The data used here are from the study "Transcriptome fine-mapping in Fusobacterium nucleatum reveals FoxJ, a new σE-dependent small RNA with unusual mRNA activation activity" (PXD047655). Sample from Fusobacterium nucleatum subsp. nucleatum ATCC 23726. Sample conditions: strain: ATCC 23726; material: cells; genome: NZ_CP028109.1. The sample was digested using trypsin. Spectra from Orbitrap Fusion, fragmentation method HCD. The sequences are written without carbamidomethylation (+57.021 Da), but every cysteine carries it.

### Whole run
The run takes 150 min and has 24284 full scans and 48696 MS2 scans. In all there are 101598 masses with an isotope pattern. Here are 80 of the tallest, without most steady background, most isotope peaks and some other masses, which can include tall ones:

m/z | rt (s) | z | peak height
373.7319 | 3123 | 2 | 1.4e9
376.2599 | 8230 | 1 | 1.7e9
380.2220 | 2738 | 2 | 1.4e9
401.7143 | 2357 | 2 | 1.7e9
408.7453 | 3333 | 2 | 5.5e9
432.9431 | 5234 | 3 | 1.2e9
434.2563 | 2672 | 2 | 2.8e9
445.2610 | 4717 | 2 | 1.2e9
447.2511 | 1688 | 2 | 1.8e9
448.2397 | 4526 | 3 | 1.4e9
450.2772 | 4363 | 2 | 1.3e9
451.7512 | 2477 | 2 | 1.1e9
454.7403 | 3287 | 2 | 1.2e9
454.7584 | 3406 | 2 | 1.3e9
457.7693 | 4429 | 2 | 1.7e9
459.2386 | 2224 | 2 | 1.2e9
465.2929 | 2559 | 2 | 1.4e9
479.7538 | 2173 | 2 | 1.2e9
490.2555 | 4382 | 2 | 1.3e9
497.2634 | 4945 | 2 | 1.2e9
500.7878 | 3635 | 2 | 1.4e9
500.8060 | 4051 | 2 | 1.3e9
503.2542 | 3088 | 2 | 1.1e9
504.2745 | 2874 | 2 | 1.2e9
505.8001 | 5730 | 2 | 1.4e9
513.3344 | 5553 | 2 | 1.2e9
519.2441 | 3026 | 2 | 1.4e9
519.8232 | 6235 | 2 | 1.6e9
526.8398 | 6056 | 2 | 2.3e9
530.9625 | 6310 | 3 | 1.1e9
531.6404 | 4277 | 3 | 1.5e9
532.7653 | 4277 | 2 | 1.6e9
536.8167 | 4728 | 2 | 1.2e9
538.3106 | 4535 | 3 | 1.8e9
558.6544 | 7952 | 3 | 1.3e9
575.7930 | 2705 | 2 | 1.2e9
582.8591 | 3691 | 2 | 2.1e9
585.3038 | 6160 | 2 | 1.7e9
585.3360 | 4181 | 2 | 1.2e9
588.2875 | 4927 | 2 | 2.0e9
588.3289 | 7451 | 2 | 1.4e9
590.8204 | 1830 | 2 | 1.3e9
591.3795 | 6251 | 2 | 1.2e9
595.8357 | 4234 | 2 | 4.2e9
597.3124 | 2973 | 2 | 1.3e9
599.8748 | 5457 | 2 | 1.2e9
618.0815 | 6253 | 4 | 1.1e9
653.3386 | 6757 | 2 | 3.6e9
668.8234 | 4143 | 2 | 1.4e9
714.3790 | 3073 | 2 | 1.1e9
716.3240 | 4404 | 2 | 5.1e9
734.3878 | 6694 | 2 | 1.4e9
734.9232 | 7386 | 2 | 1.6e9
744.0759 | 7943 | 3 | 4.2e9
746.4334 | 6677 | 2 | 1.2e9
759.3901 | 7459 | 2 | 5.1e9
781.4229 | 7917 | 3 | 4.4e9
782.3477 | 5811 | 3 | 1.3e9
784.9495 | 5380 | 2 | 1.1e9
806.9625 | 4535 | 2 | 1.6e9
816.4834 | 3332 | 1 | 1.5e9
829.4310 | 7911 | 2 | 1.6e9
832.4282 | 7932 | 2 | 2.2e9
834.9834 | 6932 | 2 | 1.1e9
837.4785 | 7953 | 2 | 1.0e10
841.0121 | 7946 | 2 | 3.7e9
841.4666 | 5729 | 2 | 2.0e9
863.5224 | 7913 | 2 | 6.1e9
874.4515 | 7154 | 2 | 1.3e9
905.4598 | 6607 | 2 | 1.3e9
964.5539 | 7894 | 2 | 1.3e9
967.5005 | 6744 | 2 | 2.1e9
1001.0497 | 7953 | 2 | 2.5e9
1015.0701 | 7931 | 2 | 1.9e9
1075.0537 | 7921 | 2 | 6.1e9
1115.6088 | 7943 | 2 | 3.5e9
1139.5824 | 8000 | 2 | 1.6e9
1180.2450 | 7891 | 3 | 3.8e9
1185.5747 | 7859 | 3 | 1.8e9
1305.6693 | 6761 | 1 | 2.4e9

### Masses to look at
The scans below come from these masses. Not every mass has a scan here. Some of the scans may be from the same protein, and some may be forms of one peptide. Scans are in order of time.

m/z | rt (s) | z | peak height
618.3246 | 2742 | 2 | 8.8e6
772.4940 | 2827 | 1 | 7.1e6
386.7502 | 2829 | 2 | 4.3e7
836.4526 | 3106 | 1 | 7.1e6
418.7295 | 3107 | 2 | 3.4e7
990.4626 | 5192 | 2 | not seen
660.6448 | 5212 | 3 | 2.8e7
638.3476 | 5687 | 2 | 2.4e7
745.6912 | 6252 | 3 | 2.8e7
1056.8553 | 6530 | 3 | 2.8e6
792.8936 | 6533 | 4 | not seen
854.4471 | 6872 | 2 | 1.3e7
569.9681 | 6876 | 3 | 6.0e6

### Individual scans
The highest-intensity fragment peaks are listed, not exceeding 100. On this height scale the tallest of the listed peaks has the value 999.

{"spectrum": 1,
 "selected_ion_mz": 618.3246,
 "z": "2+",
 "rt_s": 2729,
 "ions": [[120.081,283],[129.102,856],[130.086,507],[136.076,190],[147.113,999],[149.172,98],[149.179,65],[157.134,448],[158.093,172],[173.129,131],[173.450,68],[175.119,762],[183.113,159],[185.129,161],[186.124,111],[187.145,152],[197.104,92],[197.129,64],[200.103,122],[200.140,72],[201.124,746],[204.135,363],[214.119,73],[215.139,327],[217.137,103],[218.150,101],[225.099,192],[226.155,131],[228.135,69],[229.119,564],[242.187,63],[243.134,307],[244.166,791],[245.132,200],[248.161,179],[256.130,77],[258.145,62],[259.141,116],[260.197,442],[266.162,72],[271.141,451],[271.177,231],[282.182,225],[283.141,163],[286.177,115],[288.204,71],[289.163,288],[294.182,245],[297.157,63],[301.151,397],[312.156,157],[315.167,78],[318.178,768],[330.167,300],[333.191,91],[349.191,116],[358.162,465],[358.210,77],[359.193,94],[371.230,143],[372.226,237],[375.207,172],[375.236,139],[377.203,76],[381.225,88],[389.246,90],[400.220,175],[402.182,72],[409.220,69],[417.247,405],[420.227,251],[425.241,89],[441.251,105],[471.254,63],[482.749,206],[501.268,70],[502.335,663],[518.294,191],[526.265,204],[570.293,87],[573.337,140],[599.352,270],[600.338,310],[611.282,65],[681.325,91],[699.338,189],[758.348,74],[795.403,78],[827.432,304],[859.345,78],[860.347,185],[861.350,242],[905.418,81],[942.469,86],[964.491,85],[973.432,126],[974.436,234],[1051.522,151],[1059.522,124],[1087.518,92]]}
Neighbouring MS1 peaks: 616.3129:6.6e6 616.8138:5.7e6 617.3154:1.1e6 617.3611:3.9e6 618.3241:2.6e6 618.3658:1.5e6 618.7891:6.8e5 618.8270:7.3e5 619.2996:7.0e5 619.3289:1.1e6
Annotation:
120.081 immonium F
129.102 y1-18
130.086 y1-17
147.113 y1
157.134 a2
185.129 b2
244.166 a3
294.182 y2
381.225 a4
409.220 b4
441.251 y3
482.749 y7^2+
526.265 y8^2+
570.293 y4
681.325 y5-18
699.338 y5
795.403 b7
827.432 y6
942.469 b8
964.491 y7
1051.522 y8
Rank 1: ALSHKEEFFK (firm)

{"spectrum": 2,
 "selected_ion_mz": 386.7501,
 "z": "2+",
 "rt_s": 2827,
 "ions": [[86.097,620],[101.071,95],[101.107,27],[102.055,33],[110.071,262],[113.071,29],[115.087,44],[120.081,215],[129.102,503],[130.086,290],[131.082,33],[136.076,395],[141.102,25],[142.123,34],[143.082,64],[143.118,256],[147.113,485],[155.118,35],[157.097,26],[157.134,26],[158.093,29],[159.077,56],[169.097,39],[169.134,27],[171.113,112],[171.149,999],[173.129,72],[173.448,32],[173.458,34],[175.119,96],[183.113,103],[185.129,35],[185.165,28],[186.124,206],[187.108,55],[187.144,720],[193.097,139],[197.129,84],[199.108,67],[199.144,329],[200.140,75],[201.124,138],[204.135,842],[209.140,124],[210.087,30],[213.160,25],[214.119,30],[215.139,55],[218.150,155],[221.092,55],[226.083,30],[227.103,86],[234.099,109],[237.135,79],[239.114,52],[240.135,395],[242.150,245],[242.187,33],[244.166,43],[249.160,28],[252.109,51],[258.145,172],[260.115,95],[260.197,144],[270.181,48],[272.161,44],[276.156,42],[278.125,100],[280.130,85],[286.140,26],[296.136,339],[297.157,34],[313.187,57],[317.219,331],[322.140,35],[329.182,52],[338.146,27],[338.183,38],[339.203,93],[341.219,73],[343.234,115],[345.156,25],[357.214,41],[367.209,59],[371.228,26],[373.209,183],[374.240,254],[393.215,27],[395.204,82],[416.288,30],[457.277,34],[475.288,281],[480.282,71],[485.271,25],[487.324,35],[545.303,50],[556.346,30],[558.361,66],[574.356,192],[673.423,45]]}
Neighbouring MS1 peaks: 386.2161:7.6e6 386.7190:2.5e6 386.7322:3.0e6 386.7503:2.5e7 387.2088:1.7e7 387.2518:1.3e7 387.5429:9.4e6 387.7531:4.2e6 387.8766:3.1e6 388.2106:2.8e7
Annotation:
86.097 immonium L/I
101.107 immonium K
129.102 y1-18
130.086 y1-17
147.113 y1
171.149 a2
186.124 y2-18
187.108 y2-17
199.144 b2
204.135 y2
240.135 int. VTG-18
258.145 int. VTG
272.161 int. TGI
317.219 y3
329.182 int. TGIG
357.214 y4-17
371.228 int. VTGI
374.240 y4
457.277 y5-18
475.288 y5
556.346 y6-18
574.356 y6
673.423 y7
Rank 1: VVVTGIGK (firm)

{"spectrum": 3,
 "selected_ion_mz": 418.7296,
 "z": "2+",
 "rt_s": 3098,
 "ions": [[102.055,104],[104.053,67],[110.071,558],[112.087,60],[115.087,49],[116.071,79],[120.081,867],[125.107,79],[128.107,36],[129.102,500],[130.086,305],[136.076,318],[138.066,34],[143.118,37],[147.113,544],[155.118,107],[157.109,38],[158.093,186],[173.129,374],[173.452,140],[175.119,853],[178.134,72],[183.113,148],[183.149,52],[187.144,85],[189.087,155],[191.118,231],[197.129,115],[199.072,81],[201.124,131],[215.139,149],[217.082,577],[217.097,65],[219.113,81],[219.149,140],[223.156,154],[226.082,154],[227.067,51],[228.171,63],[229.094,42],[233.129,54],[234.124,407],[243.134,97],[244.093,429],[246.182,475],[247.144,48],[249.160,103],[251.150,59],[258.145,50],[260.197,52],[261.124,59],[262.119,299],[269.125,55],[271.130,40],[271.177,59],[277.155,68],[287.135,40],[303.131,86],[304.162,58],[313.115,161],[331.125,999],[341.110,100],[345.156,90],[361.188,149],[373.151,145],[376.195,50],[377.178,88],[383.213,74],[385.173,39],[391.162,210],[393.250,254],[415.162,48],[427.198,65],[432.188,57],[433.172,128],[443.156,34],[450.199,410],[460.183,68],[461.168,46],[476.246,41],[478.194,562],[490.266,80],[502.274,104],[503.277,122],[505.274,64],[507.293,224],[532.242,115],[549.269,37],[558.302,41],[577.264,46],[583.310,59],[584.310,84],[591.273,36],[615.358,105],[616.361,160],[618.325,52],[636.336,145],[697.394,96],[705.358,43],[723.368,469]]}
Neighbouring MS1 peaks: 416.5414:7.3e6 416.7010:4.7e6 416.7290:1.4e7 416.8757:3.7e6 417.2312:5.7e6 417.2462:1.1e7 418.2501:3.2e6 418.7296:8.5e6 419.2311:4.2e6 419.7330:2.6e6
Annotation:
102.055 immonium E
120.081 immonium F
129.102 y1-18
130.086 y1-17
147.113 y1
173.129 a2
183.113 b2-18
201.124 b2
228.171 y2-18
246.182 y2
313.115 int. SEN-18
331.125 int. SEN
361.188 int. NFV
373.151 int. ENF-18
391.162 int. ENF
393.250 y3
478.194 int. SENF
490.266 y4-17
507.293 y4
591.273 b5
618.325 y5-18
636.336 y5
705.358 y6-18
723.368 y6
Rank 1: LSENFVK (firm)

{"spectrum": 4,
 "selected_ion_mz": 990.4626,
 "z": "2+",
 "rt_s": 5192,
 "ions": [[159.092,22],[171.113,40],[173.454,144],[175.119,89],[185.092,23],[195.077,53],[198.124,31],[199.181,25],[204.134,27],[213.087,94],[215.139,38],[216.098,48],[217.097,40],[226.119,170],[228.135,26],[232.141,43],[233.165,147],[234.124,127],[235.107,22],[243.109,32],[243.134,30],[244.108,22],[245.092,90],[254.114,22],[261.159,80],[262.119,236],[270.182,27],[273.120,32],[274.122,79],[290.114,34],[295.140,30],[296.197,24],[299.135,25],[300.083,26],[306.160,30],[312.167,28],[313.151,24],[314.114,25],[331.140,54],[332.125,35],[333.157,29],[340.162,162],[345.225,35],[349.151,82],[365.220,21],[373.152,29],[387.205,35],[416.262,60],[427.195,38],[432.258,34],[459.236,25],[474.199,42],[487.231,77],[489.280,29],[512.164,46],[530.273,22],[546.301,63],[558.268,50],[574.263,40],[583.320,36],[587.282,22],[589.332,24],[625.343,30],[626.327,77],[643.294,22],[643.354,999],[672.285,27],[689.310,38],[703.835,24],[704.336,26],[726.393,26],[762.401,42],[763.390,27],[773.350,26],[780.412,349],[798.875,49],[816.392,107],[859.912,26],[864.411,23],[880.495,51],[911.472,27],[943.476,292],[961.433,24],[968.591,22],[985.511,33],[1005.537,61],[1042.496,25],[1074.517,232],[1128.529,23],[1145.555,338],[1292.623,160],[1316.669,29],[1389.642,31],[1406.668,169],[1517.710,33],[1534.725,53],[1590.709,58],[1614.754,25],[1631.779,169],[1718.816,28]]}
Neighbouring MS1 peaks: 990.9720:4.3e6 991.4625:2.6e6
Annotation:
171.113 int. LG
175.119 y1
185.092 int. SP
198.124 int. PQ-28
217.097 int. FS-18
226.119 int. PQ
232.141 y2
234.124 a2
235.107 int. FS
243.109 int. QN
244.108 b2-18
245.092 b2-17
262.119 b2
295.140 int. SPQ-18
299.135 int. PGGS
313.151 int. SPQ
331.140 b3-18
332.125 b3-17
333.157 int. NFA
340.162 int. PQN
345.225 y3
349.151 b3
427.195 int. SPQN
432.258 y4
487.231 int. PQNF
489.280 y5
546.301 y6
558.268 int. PQNFA
574.263 b5
625.343 y7-18
626.327 y7-17
643.354 y7
689.310 int. PQNFAM
703.835 y13^2+
704.336 y13^2+ isotope
762.401 y8-18
763.390 y8-17
780.412 y8
816.392 y15^2+
859.912 y16^2+
943.476 y9
1074.517 y10
1128.529 y11-17
1145.555 y11
1292.623 y12
1389.642 y13-17
1406.668 y13
1517.710 y14-17
1534.725 y14
1614.754 y15-17
1631.779 y15
1718.816 y16
Rank 1: NFSPQNFAMYHPGGSLGR (firm)

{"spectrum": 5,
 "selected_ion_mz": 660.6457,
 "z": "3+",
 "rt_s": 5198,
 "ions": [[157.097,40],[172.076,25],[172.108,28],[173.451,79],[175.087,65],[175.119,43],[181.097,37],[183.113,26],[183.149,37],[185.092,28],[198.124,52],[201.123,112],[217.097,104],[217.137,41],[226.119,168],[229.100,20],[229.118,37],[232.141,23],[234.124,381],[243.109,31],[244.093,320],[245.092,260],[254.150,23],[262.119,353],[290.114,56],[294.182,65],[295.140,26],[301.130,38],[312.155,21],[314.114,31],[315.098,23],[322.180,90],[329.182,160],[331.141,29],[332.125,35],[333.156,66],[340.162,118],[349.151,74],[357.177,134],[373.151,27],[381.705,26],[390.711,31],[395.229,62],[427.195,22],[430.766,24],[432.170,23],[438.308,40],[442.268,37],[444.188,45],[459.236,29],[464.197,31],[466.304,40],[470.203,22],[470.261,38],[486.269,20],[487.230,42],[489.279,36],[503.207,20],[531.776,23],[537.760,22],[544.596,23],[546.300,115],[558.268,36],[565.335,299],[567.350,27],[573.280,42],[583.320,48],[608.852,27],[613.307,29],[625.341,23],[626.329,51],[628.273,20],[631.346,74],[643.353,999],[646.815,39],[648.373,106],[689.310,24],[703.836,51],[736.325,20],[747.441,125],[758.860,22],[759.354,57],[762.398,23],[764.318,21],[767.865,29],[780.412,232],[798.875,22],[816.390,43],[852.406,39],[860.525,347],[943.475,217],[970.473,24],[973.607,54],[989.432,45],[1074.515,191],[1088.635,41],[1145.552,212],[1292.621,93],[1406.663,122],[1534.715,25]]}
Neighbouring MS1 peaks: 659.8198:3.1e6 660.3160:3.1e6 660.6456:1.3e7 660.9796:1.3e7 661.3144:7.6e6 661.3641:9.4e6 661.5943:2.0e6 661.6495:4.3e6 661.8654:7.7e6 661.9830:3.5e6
The same neutral mass as scan 4, at another charge and at about the same time. Shared peaks include that scan's y9, y10, y11, y12, y13, y13^2+, y14 and y15^2+.
Annotation:
157.097 int. SP-28
175.119 y1
183.113 int. SL-18
185.092 int. SP
198.124 int. PQ-28
201.123 int. SL
226.119 int. PQ
232.141 y2
234.124 a2
243.109 int. QN
245.092 b2-17
262.119 b2
301.130 int. YH
322.180 y7^2+
331.141 b3-18
332.125 b3-17
333.156 int. NFA
340.162 int. PQN
349.151 b3
381.705 y8-18^2+
390.711 y8^2+
427.195 int. SPQN
432.170 int. MYH
464.197 int. NFAM
487.230 int. PQNF
489.279 y5
503.207 int. AMYH
537.760 y10^2+
544.596 y15^3+
546.300 y6
558.268 int. PQNFA
573.280 y11^2+
625.341 y7-18
626.329 y7-17
643.353 y7
646.815 y12^2+
689.310 int. PQNFAM
703.836 y13^2+
758.860 y14-18^2+
759.354 y14-17^2+
762.398 y8-18
767.865 y14^2+
780.412 y8
816.390 y15^2+
943.475 y9
1074.515 y10
1145.552 y11
1292.621 y12
1406.663 y13
1534.715 y14
Rank 1: NFSPQNFAMYHPGGSLGR (firm)

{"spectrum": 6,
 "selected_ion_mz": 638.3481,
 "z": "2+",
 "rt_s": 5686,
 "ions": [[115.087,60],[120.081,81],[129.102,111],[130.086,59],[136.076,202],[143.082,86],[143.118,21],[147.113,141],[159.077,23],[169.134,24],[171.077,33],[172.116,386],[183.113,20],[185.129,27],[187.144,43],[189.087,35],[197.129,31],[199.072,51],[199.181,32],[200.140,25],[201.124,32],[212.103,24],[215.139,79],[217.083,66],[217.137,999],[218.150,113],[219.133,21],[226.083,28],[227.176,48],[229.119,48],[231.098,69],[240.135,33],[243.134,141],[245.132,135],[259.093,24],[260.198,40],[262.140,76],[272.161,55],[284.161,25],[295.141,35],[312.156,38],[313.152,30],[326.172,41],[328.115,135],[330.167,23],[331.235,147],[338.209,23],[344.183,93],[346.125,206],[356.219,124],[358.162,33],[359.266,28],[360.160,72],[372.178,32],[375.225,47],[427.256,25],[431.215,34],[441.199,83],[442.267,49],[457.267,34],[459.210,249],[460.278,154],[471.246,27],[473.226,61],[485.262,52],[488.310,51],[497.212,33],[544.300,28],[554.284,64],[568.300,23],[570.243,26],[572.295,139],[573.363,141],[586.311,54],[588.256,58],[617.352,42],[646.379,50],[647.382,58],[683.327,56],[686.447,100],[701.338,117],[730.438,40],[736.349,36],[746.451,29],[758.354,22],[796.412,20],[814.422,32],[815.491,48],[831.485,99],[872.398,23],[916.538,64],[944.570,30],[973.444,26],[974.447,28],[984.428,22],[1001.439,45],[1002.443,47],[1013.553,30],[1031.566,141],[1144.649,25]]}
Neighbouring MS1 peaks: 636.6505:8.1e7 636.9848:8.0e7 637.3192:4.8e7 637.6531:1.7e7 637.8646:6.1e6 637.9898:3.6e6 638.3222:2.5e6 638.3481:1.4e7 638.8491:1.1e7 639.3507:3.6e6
Annotation:
129.102 y1-18
130.086 y1-17
147.113 y1
200.140 y2-18
201.124 y2-17
217.137 a2
218.150 y2
245.132 b2
312.156 int. LDT-18
326.172 int. TEI-18
328.115 int. DTE-18
330.167 int. LDT
331.235 y3
338.209 int. EII-18
344.183 int. TEI
346.125 int. DTE
356.219 int. EII
360.160 b3
427.256 int. IEIA
442.267 y4-18
457.267 int. TEII
459.210 int. LDTE
460.278 y4
485.262 int. EIIE
573.363 y5
686.447 y6
815.491 y7
916.538 y8
1013.553 y9-18
1031.566 y9
1144.649 y10
Rank 1: MLDTEIIEIAK (firm)

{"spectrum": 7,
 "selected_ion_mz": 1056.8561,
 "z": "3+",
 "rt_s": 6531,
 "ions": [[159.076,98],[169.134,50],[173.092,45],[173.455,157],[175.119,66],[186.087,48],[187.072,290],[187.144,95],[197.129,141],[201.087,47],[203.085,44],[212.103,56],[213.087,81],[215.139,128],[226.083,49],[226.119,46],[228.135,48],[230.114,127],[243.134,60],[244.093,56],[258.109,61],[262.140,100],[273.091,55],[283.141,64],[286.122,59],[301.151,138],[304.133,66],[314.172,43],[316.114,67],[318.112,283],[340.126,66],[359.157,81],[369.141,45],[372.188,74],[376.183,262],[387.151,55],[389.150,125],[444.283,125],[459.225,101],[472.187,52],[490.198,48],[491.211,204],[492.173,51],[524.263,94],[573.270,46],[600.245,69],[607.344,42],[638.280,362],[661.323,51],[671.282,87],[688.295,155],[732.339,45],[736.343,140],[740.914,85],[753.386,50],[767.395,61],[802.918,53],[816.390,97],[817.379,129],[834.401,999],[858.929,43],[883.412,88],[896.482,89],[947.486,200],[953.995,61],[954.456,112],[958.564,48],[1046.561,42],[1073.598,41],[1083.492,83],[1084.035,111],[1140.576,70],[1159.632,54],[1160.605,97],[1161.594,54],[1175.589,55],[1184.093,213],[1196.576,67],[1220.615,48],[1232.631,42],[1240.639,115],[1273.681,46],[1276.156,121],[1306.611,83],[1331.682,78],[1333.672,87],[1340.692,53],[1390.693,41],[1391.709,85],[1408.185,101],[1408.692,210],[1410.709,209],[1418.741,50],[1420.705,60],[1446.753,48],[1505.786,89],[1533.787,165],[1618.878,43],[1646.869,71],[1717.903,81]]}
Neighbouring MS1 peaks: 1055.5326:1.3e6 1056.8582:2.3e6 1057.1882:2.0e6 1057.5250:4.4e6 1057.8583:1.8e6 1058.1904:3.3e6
Annotation:
159.076 a2
169.134 int. PV-28
173.092 int. AT
187.072 b2
197.129 int. PV
203.085 int. MA
212.103 int. TQ-18
228.135 int. IN
230.114 int. TQ
262.140 y2
283.141 int. ATQ-18
286.122 int. MAT-18
301.151 int. ATQ
304.133 int. MAT
318.112 b3
359.157 y3-17
372.188 int. ATQA
376.183 y3
389.150 b4
459.225 int. PVFD
472.187 b5-18
490.198 b5
491.211 y4
492.173 int. FDND
573.270 int. PVFDN
600.245 b6-18
638.280 y5
671.282 b7-18
688.295 int. PVFDND
816.390 y7-18
817.379 y7-17
834.401 y7
896.482 y15^2+
947.486 y8
953.995 y16^2+
1046.561 y9
1084.035 y18^2+
1140.576 y19^2+
1160.605 y10
1175.589 y20-17^2+
1184.093 y20^2+
1240.639 y21^2+
1273.681 y11
1276.156 y22^2+
1331.682 y23-17^2+
Rank 1: GEMATQALSIMEDRPHQINVLPVFDNDK (firm)

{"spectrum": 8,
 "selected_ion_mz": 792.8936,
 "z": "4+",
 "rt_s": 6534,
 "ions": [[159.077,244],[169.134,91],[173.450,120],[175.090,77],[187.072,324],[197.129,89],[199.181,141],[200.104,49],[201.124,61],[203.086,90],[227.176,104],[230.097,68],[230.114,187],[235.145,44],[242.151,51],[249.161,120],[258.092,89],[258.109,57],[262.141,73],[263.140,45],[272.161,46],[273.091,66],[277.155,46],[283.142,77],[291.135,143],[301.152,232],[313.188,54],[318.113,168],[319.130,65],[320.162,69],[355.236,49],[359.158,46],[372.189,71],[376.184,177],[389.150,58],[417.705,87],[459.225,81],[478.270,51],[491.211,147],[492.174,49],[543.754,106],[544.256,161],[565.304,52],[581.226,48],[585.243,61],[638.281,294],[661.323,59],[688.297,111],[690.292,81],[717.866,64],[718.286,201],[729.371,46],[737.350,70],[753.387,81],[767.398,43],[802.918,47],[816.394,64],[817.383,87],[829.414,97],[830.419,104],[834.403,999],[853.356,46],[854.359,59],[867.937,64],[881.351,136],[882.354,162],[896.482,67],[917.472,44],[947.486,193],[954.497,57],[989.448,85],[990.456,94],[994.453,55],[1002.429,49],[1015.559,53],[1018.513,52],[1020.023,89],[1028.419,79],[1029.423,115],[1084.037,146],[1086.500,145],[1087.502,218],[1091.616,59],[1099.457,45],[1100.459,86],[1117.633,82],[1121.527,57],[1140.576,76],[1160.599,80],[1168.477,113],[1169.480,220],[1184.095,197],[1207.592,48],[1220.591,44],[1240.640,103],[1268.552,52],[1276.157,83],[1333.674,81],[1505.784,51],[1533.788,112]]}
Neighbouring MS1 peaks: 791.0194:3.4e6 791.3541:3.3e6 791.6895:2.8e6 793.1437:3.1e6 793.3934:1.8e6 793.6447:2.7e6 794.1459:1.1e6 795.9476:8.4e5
The same neutral mass as scan 7, in a different charge state and at about the same time. The peaks in common include that scan's y8, y10, y15^2+, y18^2+, y19^2+, y20^2+, y21^2+ and y22^2+.
Annotation:
159.077 a2
187.072 b2
262.141 y2
272.161 int. ALS
283.142 int. ATQ-18
301.152 int. ATQ
313.188 int. QAL
318.113 b3
359.158 y3-17
372.189 int. ATQA
376.184 y3
389.150 b4
417.705 y7^2+
459.225 int. PVFD
491.211 y4
492.174 int. FDND
638.281 y5
688.297 int. PVFDND
737.350 y6
816.394 y7-18
817.383 y7-17
834.403 y7
896.482 y15^2+
947.486 y8
1018.513 y17^2+
1084.037 y18^2+
1140.576 y19^2+
1160.599 y10
1184.095 y20^2+
1240.640 y21^2+
1276.157 y22^2+
Rank 1: GEMATQALSIMEDRPHQINVLPVFDNDK (firm)

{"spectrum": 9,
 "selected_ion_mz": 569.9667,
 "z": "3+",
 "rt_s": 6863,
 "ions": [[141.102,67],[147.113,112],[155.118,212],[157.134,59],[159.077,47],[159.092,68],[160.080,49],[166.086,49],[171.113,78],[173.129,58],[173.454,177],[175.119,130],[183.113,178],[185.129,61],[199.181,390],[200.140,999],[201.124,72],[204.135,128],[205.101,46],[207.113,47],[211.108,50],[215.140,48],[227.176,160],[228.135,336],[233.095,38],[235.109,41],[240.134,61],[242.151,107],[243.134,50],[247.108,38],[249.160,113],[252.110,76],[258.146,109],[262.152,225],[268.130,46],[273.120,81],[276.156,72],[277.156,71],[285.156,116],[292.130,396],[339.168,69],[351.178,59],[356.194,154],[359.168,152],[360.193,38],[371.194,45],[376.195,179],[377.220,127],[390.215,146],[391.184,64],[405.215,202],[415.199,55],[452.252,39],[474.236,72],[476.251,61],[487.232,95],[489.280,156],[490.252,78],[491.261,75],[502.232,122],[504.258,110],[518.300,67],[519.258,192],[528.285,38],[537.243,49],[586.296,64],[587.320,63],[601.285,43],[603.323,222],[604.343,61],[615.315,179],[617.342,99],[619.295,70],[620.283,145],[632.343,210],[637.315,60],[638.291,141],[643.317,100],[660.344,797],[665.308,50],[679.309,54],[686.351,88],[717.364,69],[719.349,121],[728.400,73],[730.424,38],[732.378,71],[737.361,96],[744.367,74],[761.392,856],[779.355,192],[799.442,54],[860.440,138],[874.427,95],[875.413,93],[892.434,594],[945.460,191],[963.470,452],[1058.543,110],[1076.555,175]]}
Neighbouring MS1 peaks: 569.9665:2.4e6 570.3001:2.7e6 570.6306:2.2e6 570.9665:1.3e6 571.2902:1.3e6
Annotation:
157.134 int. IA-28
159.077 int. TG
171.113 int. IG
175.119 y1
185.129 int. IA
199.181 int. II-28
200.140 a2
205.101 int. MT-28
207.113 int. AY-28
211.108 b2-17
227.176 int. II
228.135 b2
233.095 int. MT
235.109 int. AY
242.151 int. IGA
249.160 int. YI-28
262.152 y2
268.130 b3-17
273.120 int. TGN
277.156 int. YI
285.156 b3
292.130 int. GAY
339.168 b4-17
356.194 b4
359.168 y3-17
376.195 y3
405.215 int. IGAY
489.280 y4
491.261 a5
502.232 b5-17
519.258 b5
586.296 y5-17
603.323 y5
604.343 a6
615.315 b6-17
632.343 b6
643.317 y6-17
660.344 y6
728.400 b7-17
732.378 y14-17^2+
744.367 y7-17
761.392 y7
799.442 b8-17
874.427 y8-18
875.413 y8-17
892.434 y8
945.460 y9-18
963.470 y9
1058.543 y10-18
1076.555 y10
Rank 1: NIGAYIIAMTGNINSR (firm)
Probable second peptide in the scan: GGHVDATVLGALEVDEK/3 at m/z 570.63, with y1 147.113, b3 252.110, y2 276.156, b4 351.178, y3 391.184, y4 490.252, b6 537.243, y5 619.295, b7 638.291, b8 737.361, y8 860.440

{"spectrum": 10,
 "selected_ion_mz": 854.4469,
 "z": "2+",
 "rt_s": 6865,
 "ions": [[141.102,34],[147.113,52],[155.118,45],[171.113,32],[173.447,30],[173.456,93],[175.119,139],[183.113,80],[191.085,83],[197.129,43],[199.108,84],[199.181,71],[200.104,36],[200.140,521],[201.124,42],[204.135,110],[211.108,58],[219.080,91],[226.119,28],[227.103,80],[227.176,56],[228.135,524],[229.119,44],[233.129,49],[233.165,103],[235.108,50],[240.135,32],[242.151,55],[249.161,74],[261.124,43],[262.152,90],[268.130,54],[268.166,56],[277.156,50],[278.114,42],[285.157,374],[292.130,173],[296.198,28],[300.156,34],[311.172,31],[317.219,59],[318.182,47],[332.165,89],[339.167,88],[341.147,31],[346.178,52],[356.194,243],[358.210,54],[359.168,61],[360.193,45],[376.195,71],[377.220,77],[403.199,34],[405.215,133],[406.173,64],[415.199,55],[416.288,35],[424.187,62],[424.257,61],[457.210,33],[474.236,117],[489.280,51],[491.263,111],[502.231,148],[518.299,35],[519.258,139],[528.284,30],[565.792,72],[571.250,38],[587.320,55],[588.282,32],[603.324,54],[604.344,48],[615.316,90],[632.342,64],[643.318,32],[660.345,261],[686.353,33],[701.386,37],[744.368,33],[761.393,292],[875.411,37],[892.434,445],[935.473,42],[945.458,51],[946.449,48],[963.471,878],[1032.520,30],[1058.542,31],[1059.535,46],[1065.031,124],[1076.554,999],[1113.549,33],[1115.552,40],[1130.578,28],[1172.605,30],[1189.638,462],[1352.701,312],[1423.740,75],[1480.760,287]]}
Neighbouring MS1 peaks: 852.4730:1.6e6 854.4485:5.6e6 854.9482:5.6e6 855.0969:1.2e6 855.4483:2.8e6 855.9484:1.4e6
The same neutral mass as scan 9, in a different charge state and at about the same time. Shared peaks include scan 9's y3, y4, y5, y6, y7, y8, y9 and y10.
Annotation:
171.113 int. IG
175.119 y1
199.181 int. II-28
200.140 a2
211.108 b2-17
227.176 int. II
228.135 b2
235.108 int. AY
242.151 int. IGA
249.161 int. YI-28
262.152 y2
268.130 b3-17
277.156 int. YI
285.157 b3
292.130 int. GAY
339.167 b4-17
356.194 b4
359.168 y3-17
376.195 y3
405.215 int. IGAY
489.280 y4
491.263 a5
502.231 b5-17
519.258 b5
603.324 y5
604.344 a6
615.316 b6-17
632.342 b6
643.318 y6-17
660.345 y6
744.368 y7-17
761.393 y7
875.411 y8-17
892.434 y8
945.458 y9-18
946.449 y9-17
963.471 y9
1058.542 y10-18
1059.535 y10-17
1076.554 y10
1172.605 y11-17
1189.638 y11
1352.701 y12
1423.740 y13
1480.760 y14
Rank 1: NIGAYIIAMTGNINSR (firm)

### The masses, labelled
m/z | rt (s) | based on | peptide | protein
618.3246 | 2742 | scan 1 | ALSHKEEFFK | kdsD
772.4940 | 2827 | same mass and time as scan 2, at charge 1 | VVVTGIGK | kdsD
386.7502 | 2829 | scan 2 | VVVTGIGK | kdsD
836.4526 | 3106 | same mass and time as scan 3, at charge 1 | LSENFVK | kdsD
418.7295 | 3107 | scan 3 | LSENFVK | kdsD
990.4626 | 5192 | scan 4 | NFSPQNFAMYHPGGSLGR | kdsD
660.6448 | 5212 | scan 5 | NFSPQNFAMYHPGGSLGR | kdsD
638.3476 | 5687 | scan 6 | MLDTEIIEIAK | kdsD
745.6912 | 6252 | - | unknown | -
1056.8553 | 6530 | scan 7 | GEMATQALSIMEDRPHQINVLPVFDNDK | kdsD
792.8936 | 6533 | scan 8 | GEMATQALSIMEDRPHQINVLPVFDNDK | kdsD
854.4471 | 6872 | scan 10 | NIGAYIIAMTGNINSR | kdsD
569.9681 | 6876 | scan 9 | NIGAYIIAMTGNINSR | kdsD

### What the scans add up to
- Scans 1, 2, 3, 4, 5, 6, 7, 8, 9 and 10: 7 peptides of Sugar isomerase, KpsF/GutQ family (kdsD, D5REE4). These scans cover residues 1-11, 28-34, 46-53, 115-130, 177-194, 256-265 and 282-309 of its 323 residues.